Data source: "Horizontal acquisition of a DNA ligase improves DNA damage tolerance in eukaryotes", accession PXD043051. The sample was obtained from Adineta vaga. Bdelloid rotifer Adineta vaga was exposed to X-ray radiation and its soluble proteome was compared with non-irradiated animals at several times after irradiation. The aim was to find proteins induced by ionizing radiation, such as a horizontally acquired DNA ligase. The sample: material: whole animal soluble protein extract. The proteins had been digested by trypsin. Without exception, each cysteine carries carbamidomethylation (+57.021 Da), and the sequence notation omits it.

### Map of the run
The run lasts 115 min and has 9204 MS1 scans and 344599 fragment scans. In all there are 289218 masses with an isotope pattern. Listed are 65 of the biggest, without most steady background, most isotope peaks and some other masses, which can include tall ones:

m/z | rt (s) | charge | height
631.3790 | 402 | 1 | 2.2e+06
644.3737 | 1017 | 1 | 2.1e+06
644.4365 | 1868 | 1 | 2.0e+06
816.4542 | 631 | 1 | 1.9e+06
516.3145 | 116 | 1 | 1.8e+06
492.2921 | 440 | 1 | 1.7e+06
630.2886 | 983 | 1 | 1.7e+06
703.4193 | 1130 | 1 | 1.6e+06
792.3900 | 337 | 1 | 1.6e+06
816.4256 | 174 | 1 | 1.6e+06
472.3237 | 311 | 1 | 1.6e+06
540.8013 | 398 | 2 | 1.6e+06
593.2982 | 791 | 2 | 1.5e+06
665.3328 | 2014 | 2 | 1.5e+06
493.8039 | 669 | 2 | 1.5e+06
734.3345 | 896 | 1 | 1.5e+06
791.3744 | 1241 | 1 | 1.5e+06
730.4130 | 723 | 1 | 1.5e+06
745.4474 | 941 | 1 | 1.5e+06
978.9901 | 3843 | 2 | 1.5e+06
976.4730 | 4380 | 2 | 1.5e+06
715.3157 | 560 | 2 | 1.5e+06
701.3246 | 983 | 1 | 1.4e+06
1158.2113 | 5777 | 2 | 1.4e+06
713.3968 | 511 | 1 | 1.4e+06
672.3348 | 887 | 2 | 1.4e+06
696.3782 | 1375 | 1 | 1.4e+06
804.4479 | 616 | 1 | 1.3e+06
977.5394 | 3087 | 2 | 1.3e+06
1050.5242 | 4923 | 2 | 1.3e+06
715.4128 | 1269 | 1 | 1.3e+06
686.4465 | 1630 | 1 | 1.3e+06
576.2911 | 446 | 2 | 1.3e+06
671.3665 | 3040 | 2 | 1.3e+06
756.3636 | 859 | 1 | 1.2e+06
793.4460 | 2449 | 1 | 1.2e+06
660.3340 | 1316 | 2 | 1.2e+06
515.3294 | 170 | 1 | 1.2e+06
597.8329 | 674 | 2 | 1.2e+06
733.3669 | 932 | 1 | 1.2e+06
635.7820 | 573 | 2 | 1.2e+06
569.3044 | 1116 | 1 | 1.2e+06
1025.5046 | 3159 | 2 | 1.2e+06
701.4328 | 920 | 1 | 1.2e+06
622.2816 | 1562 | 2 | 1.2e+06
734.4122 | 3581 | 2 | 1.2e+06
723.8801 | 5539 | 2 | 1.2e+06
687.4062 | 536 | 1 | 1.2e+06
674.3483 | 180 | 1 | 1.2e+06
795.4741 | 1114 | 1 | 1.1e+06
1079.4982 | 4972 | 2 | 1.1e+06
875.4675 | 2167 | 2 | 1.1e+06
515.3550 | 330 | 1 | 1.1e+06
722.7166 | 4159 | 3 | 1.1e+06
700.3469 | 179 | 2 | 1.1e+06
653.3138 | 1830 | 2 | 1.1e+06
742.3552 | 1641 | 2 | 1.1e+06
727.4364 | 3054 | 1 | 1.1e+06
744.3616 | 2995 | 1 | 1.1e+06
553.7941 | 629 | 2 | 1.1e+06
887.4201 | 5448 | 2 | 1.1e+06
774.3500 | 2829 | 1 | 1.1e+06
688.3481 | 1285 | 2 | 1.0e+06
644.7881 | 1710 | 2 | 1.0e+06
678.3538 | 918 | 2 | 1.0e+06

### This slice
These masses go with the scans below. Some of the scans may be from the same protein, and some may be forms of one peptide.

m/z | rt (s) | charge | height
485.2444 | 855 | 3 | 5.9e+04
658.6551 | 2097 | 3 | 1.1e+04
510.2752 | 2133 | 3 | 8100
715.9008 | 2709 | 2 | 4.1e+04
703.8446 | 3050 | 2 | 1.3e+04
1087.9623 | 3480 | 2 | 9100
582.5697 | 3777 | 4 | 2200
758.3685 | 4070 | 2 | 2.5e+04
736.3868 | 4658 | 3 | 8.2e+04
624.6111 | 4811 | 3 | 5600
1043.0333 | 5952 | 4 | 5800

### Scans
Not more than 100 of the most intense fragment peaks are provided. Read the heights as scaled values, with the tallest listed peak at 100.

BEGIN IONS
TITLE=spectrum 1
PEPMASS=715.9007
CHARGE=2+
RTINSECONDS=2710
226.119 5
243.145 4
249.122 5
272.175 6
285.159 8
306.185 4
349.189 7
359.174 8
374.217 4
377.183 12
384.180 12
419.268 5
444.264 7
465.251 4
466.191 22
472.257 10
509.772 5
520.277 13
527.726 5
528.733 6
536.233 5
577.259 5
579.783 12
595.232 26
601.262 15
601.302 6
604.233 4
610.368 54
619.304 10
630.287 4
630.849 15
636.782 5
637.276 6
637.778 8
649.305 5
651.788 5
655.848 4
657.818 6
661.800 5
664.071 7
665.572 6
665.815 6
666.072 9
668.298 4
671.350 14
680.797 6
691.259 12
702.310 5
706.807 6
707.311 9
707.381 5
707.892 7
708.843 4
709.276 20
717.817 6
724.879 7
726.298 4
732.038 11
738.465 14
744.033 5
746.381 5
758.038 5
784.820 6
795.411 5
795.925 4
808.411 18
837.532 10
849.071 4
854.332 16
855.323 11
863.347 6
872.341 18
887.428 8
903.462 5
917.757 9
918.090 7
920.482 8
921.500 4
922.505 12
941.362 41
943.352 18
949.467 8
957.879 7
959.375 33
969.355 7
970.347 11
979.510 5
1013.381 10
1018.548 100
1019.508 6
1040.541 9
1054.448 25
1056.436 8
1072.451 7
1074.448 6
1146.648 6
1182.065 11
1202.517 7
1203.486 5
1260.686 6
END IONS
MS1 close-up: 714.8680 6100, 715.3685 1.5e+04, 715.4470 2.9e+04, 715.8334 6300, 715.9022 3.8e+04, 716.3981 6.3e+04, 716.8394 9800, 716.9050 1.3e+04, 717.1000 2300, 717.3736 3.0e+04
Annotation: 374.217 [y3 +QAR] | 808.411 [y6 +TWF] | 921.500 [y7 +I] | 1018.548 [y8 +P] | 509.772 [y8^2] | 1146.648 [y9 +K] | 1260.686 [y10 +N] | 630.849 [y10^2] | 285.159 [b3 +GIN] | 707.381 [precursor-NH3^2]
Interpretation: GINKPITWFQAR
How sure: 99%
Runners-up: none found
From: beta-galactosidase (EDS130_LOCUS29045, A0A816CSK4, Adineta ricciae)

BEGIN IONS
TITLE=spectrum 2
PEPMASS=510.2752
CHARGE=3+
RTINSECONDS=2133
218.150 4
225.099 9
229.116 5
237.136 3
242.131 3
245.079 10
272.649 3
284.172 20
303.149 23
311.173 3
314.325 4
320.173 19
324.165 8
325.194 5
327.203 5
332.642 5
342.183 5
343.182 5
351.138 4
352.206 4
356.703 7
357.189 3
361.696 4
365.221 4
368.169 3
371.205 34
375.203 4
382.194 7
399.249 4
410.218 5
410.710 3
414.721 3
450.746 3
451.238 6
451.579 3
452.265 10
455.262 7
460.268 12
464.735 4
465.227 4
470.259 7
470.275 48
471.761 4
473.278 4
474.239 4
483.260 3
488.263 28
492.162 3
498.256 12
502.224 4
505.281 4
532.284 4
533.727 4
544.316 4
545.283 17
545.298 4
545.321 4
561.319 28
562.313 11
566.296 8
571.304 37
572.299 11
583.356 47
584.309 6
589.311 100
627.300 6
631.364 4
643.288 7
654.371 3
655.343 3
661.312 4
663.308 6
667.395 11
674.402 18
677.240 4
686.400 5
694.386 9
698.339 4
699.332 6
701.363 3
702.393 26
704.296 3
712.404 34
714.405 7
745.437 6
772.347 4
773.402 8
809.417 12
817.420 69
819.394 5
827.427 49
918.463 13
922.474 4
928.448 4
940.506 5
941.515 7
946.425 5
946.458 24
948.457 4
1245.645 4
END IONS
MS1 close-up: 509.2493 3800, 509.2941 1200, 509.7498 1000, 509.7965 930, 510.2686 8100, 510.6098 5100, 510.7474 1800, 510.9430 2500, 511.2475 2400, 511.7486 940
Annotation: 284.172 [y2 +HK] | 371.205 [y3 +S] | 470.275 [y4 +V] | 583.356 [y5 +L] | 712.404 [y6 +E] | 356.703 [y6^2] | 827.427 [y7 +D] | 940.506 [y8 +L] | 320.173 [b2 +YR] | 488.263 [b4 +PA] | 589.311 [b5 +T] | 702.393 [b6 +L] | 817.420 [b7 +D] | 946.458 [b8 +E] | 1245.645 [b11 +LVS] | 452.265 [y4-H2O] | 694.386 [y6-H2O] | 809.417 [y7-H2O] | 303.149 [b2-NH3] | 571.304 [b5-H2O] | 928.448 [b8-H2O] | 464.735 [b8-H2O^2] | 465.227 [b8-NH3^2] | 460.268 [a4] | 561.319 [a5] | 674.402 [a6] | 225.099 [internal SH] | 245.079 [internal DE] | 324.165 [internal VSH] | 498.256 [internal PATLD] | 627.300 [internal PATLDE]
Interpretation: YRPATLDELVSHK
How sure: 99%
Runners-up: none found
From: Activator 1 subunit 5 (BJG266_LOCUS3661, A0A814A590, Adineta steineri)

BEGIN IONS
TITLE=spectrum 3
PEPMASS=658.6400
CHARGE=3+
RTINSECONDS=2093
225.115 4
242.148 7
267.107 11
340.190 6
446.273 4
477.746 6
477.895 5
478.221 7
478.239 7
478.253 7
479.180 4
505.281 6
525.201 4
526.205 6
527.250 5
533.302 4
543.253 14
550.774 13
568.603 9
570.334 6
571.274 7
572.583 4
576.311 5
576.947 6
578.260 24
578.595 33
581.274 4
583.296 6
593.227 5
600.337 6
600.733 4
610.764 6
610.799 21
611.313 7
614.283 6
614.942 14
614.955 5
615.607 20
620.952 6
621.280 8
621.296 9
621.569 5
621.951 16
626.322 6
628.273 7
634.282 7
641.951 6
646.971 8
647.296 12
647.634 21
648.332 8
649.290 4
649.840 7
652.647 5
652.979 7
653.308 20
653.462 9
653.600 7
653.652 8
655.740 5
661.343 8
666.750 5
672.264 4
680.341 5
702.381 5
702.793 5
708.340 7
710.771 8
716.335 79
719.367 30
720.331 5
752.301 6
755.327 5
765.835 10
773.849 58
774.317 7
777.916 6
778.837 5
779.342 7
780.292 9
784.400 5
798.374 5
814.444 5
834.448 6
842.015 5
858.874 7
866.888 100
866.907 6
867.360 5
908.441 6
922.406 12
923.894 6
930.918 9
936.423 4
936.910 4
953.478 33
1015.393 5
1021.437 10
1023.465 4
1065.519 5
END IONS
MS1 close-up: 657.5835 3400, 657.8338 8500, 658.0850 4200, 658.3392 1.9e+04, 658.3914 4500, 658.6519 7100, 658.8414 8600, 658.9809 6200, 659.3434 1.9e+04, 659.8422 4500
Annotation: 446.273 [y4] | 533.302 [y5 +S] | 719.367 [y7 +GE] | 953.478 [y9 +PH] | 716.335 [y13^2] | 773.849 [y14^2 +D] | 866.888 [y15^2 +W] | 578.260 [y15^3] | 930.918 [y16^2 +Q] | 242.148 [b2 +LQ] | 543.253 [b4 +WD] | 755.327 [b6 +PD] | 1021.437 [b8 +HE] | 628.273 [b10^2 +PH] | 922.406 [y16-NH3^2] | 652.647 [precursor-H2O^3] | 652.979 [precursor-NH3^3] | 578.595 [y15^3 iso1]
Interpretation: LQWDPDHEPHGESTLGR
How sure: 99%
Runners-up: none found
From: Uncharacterized protein (VCS650_LOCUS9744, A0A814A6G3, Adineta steineri)

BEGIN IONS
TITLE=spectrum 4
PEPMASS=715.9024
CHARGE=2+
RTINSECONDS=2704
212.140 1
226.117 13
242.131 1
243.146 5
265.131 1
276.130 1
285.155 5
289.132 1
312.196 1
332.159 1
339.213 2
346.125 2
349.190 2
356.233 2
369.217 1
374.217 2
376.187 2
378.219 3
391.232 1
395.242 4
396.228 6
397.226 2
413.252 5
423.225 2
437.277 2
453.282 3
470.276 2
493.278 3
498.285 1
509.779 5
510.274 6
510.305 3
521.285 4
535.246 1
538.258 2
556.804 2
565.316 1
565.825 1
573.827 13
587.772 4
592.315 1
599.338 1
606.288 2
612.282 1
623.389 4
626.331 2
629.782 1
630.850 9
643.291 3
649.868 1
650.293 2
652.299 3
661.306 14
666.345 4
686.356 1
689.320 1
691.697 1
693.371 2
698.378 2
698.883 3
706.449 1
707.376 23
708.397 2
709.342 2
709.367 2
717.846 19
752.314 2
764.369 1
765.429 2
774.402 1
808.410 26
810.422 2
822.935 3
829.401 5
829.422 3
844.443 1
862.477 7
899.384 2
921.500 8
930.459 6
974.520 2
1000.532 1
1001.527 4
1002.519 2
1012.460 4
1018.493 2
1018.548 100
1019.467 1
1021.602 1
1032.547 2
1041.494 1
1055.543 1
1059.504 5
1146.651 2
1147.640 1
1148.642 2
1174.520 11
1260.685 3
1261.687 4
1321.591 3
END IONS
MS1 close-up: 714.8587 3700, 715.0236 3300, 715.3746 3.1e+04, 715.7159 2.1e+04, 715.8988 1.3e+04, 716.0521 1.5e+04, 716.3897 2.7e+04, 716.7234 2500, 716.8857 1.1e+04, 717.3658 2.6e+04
Same precursor as scan 1 and at about the same time. The peaks in common include that scan's y3, y6, y7, y8, y8^2, y9, y10 and y10^2.
Annotation: 374.217 [y3 +QAR] | 521.285 [y4 +F] | 707.376 [y5 +W] | 808.410 [y6 +T] | 921.500 [y7 +I] | 1018.548 [y8 +P] | 509.779 [y8^2] | 1146.651 [y9 +K] | 573.827 [y9^2] | 1260.685 [y10 +N] | 630.850 [y10^2] | 285.155 [b3 +GIN] | 413.252 [b4 +K] | 510.305 [b5 +P] | 623.389 [b6 +I] | 312.196 [b6^2] | 1000.532 [y8-H2O] | 1001.527 [y8-NH3] | 565.316 [y9-NH3^2] | 395.242 [b4-H2O] | 396.228 [b4-NH3] | 493.278 [b5-NH3] | 243.146 [internal NK] | 356.233 [internal INK] | 453.282 [internal INKP] | 1261.687 [y10 iso1]
Interpretation: GINKPITWFQAR
How sure: 99%
Runners-up: none found
From: beta-galactosidase (EDS130_LOCUS29045, A0A816CSK4, Adineta ricciae)

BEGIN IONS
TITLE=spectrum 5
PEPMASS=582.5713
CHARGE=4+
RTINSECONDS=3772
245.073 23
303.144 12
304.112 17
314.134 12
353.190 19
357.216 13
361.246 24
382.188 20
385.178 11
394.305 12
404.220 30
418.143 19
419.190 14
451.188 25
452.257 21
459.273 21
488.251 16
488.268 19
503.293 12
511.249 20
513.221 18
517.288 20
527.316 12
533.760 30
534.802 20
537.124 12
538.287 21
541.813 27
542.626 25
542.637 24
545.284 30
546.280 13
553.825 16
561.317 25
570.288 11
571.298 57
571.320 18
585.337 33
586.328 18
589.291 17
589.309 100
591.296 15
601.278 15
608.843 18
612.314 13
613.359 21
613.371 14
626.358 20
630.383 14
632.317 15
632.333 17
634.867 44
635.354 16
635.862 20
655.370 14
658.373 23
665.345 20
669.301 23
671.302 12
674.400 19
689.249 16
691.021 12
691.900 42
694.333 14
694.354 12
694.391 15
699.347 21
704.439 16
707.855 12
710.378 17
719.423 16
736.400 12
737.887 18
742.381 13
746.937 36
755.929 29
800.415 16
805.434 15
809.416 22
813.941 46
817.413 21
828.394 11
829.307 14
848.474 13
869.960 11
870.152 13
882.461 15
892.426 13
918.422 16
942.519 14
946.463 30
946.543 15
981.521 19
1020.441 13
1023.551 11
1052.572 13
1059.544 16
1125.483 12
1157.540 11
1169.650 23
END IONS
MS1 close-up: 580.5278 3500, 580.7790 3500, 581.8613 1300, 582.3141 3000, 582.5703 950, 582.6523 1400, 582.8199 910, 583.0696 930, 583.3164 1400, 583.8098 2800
Relative to scan 2, the neutral mass is about 798.45 Da heavier. Recurring here: scan 2's b4, b5, b7 and b8. Moved by the same mass, divided by the ion's charge: scan 2's y3 to 1169.650 (y10 here), y6^2 to 755.929 (y13^2 here).
Annotation: 361.246 [y3 +TIK] | 541.813 [y9^2] | 1169.650 [y10 +S] | 585.337 [y10^2] | 634.867 [y11^2 +V] | 755.929 [y13^2 +EL] | 542.626 [y14^3 +D] | 488.268 [b4] | 589.309 [b5 +T] | 817.413 [b7 +LD] | 946.463 [b8 +E] | 1059.544 [b9 +L] | 869.960 [b15^2] | 626.358 [y11-NH3^2] | 746.937 [y13-H2O^2] | 303.144 [b2-NH3] | 571.298 [b5-H2O] | 561.317 [a5] | 353.190 [internal SHK] | 357.216 [internal KDI]
Interpretation: YRPATLDELVSHKDIIDTIK
How sure: 99%
Runners-up: none found
From: Activator 1 subunit 5 (BJG266_LOCUS3661, A0A814A590, Adineta steineri)

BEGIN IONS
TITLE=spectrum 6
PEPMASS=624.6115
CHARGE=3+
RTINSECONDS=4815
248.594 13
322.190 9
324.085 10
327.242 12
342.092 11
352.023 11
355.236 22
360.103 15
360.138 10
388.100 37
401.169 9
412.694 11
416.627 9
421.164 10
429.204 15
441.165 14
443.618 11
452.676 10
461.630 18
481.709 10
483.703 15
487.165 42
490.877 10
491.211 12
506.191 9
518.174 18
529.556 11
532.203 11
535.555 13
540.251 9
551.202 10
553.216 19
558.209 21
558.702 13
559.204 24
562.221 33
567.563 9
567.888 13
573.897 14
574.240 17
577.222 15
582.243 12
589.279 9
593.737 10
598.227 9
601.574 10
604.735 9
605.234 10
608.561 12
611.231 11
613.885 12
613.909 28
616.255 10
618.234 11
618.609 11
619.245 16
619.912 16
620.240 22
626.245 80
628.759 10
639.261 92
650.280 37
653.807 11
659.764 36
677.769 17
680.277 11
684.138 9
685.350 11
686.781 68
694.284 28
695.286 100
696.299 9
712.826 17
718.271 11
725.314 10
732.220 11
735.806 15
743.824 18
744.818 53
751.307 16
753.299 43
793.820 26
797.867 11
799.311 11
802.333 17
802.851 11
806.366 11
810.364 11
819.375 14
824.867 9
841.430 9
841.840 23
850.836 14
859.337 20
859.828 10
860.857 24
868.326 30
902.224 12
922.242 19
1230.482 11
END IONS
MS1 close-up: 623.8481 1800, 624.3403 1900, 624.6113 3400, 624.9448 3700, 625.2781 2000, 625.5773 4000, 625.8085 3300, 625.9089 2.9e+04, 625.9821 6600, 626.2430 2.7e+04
Annotation: no assignments
Interpretation: not identified

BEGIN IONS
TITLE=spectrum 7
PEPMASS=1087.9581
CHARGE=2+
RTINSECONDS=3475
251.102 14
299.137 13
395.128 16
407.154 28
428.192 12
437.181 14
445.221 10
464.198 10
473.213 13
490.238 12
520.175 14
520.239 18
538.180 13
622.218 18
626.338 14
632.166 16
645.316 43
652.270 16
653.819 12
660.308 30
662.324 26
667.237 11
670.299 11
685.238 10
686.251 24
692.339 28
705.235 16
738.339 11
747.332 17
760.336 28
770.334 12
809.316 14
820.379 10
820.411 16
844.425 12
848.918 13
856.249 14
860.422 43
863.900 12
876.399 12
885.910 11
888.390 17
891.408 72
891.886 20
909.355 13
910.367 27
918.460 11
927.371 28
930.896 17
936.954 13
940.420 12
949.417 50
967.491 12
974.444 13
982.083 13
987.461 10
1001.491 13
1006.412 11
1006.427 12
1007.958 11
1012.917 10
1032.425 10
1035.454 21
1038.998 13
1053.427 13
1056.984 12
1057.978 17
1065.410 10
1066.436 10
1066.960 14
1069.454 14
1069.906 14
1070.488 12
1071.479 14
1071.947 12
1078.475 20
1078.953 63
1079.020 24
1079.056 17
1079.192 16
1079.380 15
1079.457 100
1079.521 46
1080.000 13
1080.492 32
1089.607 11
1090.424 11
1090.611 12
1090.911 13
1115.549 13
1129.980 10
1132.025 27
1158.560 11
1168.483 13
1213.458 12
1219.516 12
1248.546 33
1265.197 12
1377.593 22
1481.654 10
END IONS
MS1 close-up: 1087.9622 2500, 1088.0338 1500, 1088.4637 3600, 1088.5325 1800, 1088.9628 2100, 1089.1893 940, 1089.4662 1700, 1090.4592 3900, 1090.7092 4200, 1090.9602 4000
Annotation: no assignments
Interpretation: no confident match

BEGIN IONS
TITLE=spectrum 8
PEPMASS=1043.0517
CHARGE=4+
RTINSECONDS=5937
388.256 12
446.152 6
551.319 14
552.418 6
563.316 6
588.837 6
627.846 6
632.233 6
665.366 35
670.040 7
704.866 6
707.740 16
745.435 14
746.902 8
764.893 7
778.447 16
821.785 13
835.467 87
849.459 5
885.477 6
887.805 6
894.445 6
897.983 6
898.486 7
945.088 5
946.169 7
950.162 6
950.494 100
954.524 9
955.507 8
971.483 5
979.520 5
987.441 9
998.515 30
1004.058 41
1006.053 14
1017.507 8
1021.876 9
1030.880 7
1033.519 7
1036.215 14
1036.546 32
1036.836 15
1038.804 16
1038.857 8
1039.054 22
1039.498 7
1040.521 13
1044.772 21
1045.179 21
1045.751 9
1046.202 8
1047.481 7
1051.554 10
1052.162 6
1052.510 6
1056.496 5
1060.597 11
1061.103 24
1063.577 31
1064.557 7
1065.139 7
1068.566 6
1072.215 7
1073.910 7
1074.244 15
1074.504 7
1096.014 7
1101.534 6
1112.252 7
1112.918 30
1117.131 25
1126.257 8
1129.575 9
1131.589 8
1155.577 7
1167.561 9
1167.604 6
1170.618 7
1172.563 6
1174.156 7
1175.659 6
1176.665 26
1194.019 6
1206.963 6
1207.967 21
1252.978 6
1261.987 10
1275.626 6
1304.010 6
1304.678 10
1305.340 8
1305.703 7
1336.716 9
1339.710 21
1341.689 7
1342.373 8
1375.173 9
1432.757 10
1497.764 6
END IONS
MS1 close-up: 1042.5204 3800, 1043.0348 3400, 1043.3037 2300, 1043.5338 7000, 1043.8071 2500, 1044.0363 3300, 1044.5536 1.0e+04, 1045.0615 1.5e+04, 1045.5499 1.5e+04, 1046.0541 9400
Annotation: 388.256 [y3 +QLK] | 551.319 [y4 +Y] | 665.366 [y5 +N] | 778.447 [y6 +L] | 835.467 [y7 +G] | 950.494 [y8 +D] | 1063.577 [y9 +L] | 1176.665 [y10 +L] | 588.837 [y10^2] | 1305.703 [y11 +E] | 885.477 [b7] | 897.983 [b16^2] | 954.524 [b17^2 +L] | 1004.058 [b18^2 +V] | 1060.597 [b19^2 +L] | 898.486 [b16^2 iso1] | 1061.103 [b19^2 iso1]
Interpretation: ERPELFIQGDSVRPGILVLVN(deam)DIDWELLDGLNYQLK selected as M+1
How sure: 65%
Runners-up: ERPELFIQGDSVRPGILVLVNDIDWELLDGLNYQLK selected as M+2, 25%
From: Ubiquitin-related modifier 1 homolog (XAT740_LOCUS43913, A0A815Y1U1, Adineta ricciae)

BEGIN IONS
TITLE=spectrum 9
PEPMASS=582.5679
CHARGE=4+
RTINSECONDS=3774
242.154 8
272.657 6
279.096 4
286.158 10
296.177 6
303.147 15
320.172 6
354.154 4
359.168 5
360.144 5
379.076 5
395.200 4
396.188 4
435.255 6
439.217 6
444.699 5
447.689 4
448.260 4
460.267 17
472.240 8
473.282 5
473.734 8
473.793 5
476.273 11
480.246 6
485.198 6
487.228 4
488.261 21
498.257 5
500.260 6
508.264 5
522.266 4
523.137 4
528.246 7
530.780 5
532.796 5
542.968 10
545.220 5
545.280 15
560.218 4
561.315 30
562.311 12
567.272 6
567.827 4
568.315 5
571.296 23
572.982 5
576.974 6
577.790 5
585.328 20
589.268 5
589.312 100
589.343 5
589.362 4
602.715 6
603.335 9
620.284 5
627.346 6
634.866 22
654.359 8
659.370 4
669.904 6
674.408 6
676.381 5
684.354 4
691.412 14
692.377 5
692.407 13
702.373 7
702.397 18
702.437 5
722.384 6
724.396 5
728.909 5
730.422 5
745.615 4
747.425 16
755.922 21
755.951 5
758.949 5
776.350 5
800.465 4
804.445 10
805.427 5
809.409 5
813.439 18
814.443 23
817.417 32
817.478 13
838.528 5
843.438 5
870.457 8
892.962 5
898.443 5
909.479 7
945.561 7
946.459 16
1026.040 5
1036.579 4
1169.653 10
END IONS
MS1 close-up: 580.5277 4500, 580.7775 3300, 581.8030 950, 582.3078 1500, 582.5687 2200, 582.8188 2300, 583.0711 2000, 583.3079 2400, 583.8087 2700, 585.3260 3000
Same precursor as scan 5 and at about the same time. Shared peaks include that scan's b4, b5, b7, b8, y10, y10^2, y11^2 and y13^2.
Annotation: 476.273 [y4] | 589.362 [y5 +I] | 702.437 [y6 +I] | 817.478 [y7 +D] | 945.561 [y8 +K] | 473.282 [y8^2] | 1169.653 [y10 +SH] | 585.328 [y10^2] | 634.866 [y11^2 +V] | 691.412 [y12^2 +L] | 755.922 [y13^2 +E] | 813.439 [y14^2 +D] | 320.172 [b2 +YR] | 488.261 [b4 +PA] | 589.312 [b5 +T] | 702.397 [b6 +L] | 817.417 [b7 +D] | 946.459 [b8 +E] | 473.734 [b8^2] | 747.425 [y13-NH3^2] | 804.445 [y14-H2O^2] | 303.147 [b2-NH3] | 571.296 [b5-H2O] | 286.158 [b5-H2O^2] | 1026.040 [b18-NH3^2] | 460.267 [a4] | 561.315 [a5] | 498.257 [internal PATLD]
Interpretation: YRPATLDELVSHKDIIDTIK
How sure: 99%
Runners-up: none found
From: Activator 1 subunit 5 (BJG266_LOCUS3661, A0A814A590, Adineta steineri)

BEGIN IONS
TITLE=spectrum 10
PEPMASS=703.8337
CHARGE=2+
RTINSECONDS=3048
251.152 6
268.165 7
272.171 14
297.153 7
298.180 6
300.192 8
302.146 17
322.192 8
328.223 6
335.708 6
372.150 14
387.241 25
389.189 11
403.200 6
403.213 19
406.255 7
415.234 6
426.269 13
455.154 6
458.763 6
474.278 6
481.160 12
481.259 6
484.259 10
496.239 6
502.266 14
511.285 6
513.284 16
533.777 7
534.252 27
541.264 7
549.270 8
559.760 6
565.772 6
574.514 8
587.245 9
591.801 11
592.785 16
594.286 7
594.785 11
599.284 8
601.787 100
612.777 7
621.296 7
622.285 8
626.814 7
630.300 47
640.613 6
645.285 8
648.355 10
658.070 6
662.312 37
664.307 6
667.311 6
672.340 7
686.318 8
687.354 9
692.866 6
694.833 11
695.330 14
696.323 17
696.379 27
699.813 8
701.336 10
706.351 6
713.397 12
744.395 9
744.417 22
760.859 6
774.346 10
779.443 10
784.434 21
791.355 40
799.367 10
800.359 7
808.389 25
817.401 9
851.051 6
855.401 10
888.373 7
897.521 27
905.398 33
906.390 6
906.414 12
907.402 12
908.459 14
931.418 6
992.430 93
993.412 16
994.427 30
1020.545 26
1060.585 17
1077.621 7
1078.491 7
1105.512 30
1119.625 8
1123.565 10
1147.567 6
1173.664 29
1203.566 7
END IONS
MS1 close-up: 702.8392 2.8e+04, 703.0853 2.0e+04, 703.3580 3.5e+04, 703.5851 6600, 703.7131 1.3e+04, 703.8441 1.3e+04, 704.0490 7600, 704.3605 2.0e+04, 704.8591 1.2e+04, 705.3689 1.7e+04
Annotation: 272.171 [y2 +PR] | 403.213 [y3 +M] | 534.252 [y4 +M] | 662.312 [y5 +Q] | 791.355 [y6 +E] | 905.398 [y7 +N] | 992.430 [y8 +S] | 1105.512 [y9 +L] | 601.787 [y10^2 +P] | 630.300 [y11^2 +G] | 415.234 [b4] | 502.266 [b5 +S] | 645.285 [y5-NH3] | 888.373 [y7-NH3] | 592.785 [y10-H2O^2] | 621.296 [y11-H2O^2] | 484.259 [b5-H2O] | 599.284 [b6-NH3] | 855.401 [b8-H2O] | 387.241 [a4] | 694.833 [precursor-H2O^2] | 268.165 [internal GPL] | 372.150 [internal NEQ] | 541.264 [internal PLSNE] | 695.330 [precursor-H2O^2 iso1]
Interpretation: FGPLSNEQMMPR
How sure: 99%
Runners-up: none found
From: Activator 1 subunit 5 (BJG266_LOCUS3661, A0A814A590, Adineta steineri)

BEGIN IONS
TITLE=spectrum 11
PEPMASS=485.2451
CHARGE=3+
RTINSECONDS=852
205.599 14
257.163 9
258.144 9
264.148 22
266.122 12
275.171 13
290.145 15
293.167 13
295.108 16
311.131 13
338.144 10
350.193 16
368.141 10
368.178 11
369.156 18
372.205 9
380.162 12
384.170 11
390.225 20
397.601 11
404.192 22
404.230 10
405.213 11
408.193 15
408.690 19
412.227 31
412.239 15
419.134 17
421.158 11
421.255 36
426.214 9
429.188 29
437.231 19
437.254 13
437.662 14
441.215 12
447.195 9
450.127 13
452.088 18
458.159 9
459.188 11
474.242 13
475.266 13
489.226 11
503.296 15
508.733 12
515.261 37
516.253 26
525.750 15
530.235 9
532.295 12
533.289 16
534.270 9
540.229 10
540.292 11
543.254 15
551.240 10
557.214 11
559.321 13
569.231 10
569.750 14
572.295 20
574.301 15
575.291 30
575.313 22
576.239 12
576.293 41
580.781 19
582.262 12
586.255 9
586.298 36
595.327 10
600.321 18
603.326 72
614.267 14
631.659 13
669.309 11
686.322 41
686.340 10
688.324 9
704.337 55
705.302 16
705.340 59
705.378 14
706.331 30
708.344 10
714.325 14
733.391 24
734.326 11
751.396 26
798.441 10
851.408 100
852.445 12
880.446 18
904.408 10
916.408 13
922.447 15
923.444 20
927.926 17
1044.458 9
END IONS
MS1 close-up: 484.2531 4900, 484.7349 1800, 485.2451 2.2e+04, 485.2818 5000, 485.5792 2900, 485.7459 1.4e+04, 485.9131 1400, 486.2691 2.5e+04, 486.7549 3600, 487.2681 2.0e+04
Annotation: 275.171 [y2 +QK] | 412.227 [y3 +H] | 575.291 [y4 +Y] | 704.337 [y5 +E] | 851.408 [y6 +F] | 426.214 [y6^2] | 922.447 [y7 +A] | 525.750 [y8^2 +Q] | 404.230 [b3 +KFQ] | 532.295 [b4 +Q] | 603.326 [b5 +A] | 257.163 [y2-H2O] | 258.144 [y2-NH3] | 686.322 [y5-H2O] | 580.781 [y9-H2O^2] | 515.261 [b4-NH3] | 586.298 [b5-NH3] | 404.192 [internal FQQ] | 429.188 [internal YHQ]
Interpretation: KFQQAFEYHQK
How sure: 99%
Runners-up: none found
From: Kinesin light chain (EDS130_LOCUS22985, A0A814T7K2, Adineta ricciae)

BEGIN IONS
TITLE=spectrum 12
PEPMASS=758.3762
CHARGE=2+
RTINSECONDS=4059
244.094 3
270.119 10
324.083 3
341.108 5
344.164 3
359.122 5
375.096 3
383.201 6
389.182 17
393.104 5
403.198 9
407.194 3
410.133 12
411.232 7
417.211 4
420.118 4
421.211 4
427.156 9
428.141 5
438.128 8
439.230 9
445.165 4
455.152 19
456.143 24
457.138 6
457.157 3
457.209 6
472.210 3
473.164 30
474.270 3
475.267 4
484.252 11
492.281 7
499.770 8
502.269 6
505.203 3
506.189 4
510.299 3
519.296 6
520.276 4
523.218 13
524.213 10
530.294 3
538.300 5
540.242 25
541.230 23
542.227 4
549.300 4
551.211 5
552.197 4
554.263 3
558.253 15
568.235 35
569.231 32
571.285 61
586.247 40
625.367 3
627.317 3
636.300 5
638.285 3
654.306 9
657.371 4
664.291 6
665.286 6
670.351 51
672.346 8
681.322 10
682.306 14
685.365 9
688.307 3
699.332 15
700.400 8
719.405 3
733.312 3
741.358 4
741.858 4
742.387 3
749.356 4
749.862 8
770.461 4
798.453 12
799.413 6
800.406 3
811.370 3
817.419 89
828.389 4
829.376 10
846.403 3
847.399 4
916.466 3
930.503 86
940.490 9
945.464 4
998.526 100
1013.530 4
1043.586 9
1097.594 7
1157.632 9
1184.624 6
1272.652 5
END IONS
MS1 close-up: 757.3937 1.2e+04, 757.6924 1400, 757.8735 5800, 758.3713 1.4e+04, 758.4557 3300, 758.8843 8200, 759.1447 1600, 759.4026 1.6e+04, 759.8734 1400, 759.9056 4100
Annotation: 270.119 [y3 +HGG] | 383.201 [y4 +L] | 484.252 [y5 +T] | 571.285 [y6 +S] | 670.351 [y7 +V] | 817.419 [y8 +F] | 930.503 [y9 +L] | 1043.586 [y10 +I] | 1157.632 [y11 +N] | 1272.652 [y12 +D] | 244.094 [b2 +EN] | 359.122 [b3 +D] | 473.164 [b4 +N] | 586.247 [b5 +I] | 699.332 [b6 +L] | 846.403 [b7 +F] | 945.464 [b8 +V] | 799.413 [y8-H2O] | 341.108 [b3-H2O] | 455.152 [b4-H2O] | 456.143 [b4-NH3] | 568.235 [b5-H2O] | 681.322 [b6-H2O] | 682.306 [b6-NH3] | 828.389 [b7-H2O] | 829.376 [b7-NH3] | 445.165 [a4] | 558.253 [a5] | 749.862 [precursor-NH3^2] | 439.230 [internal STLH]
Interpretation: ENDNILFVSTLHGG
How sure: 99%
Runners-up: none found
From: Ubiquitin-related modifier 1 homolog (XAT740_LOCUS43913, A0A815Y1U1, Adineta ricciae)

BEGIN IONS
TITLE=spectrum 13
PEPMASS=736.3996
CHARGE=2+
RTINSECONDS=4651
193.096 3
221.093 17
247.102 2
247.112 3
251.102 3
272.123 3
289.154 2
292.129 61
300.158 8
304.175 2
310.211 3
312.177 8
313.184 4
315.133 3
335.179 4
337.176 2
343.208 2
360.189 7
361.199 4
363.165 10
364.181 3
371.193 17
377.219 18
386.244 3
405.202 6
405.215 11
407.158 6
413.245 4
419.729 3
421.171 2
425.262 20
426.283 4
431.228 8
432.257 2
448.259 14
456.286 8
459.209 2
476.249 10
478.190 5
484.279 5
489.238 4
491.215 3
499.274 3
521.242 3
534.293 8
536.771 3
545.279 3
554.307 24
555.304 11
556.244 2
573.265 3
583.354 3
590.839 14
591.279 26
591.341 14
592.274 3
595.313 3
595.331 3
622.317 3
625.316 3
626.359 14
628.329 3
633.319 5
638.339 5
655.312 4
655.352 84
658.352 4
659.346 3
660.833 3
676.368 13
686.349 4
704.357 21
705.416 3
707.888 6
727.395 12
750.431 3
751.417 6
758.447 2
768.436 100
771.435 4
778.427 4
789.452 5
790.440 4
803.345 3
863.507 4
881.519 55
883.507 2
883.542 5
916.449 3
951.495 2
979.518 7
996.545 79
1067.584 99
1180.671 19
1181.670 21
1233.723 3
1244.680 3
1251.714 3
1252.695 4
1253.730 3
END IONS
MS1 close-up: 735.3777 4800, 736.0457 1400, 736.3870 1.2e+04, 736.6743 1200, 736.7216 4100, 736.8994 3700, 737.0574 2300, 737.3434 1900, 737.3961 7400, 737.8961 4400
Annotation: 312.177 [y2 +HR] | 425.262 [y3 +L] | 554.307 [y4 +E] | 655.352 [y5 +T] | 768.436 [y6 +L] | 881.519 [y7 +I] | 996.545 [y8 +D] | 1067.584 [y9 +A] | 534.293 [y9^2] | 1180.671 [y10 +L] | 590.839 [y10^2] | 1251.714 [y11 +A] | 626.359 [y11^2] | 707.888 [y12^2 +Y] | 221.093 [b2 +GY] | 292.129 [b3 +A] | 405.215 [b4 +L] | 476.249 [b5 +A] | 591.279 [b6 +D] | 704.357 [b7 +I] | 750.431 [y6-H2O] | 751.417 [y6-NH3] | 863.507 [y7-H2O] | 432.257 [y7-H2O^2] | 979.518 [y8-NH3] | 573.265 [b6-H2O] | 686.349 [b7-H2O] | 193.096 [a2] | 377.219 [a4] | 448.259 [a5] | 676.368 [a7] | 727.395 [precursor-H2O^2] | 300.158 [internal LAD] | 371.193 [internal ALAD] | 591.341 [y10^2 iso1] | 1181.670 [y10 iso1]
Interpretation: GYALADILTELHR
How sure: 99%
Runners-up: none found
From: Activator 1 subunit 5 (BJG266_LOCUS3661, A0A814A590, Adineta steineri)

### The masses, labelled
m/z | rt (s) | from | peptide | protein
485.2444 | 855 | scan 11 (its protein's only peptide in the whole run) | KFQQAFEYHQK | Kinesin light chain (A0A814T7K2) (rests on one peptide)
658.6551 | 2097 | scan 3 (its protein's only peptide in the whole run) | LQWDPDHEPHGESTLGR | Uncharacterized protein (A0A814A6G3) (rests on one peptide)
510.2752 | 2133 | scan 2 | YRPATLDELVSHK | Activator 1 subunit 5 (A0A814A590)
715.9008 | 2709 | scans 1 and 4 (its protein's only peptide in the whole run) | GINKPITWFQAR | beta-galactosidase (A0A816CSK4) (rests on one peptide)
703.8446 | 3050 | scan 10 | FGPLSNEQMMPR | Activator 1 subunit 5 (A0A814A590)
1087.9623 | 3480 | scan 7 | unknown | -
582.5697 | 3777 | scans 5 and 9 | YRPATLDELVSHKDIIDTIK | Activator 1 subunit 5 (A0A814A590)
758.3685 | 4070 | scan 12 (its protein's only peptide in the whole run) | ENDNILFVSTLHGG | Ubiquitin-related modifier 1 homolog (A0A815Y1U1) (rests on one peptide)
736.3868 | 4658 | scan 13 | GYALADILTELHR | Activator 1 subunit 5 (A0A814A590)
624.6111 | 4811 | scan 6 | unknown | -
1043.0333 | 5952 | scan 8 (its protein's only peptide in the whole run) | ERPELFIQGDSVRPGILVLVN(deam)DIDWELLDGLNYQLK selected as M+1 (uncertain) | Ubiquitin-related modifier 1 homolog (A0A815Y1U1) (rests on one peptide)

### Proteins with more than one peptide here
- Scans 2, 5, 9, 10 and 13: 4 peptides of Activator 1 subunit 5 (BJG266_LOCUS3661, A0A814A590, Adineta steineri). These scans cover residues 10-29, 158-169 and 258-270 of its 322 residues.
- Scans 8 and 12: 2 peptides of Ubiquitin-related modifier 1 homolog (XAT740_LOCUS43913, A0A815Y1U1, Adineta ricciae). These scans cover residues 48-97 of its 97 residues.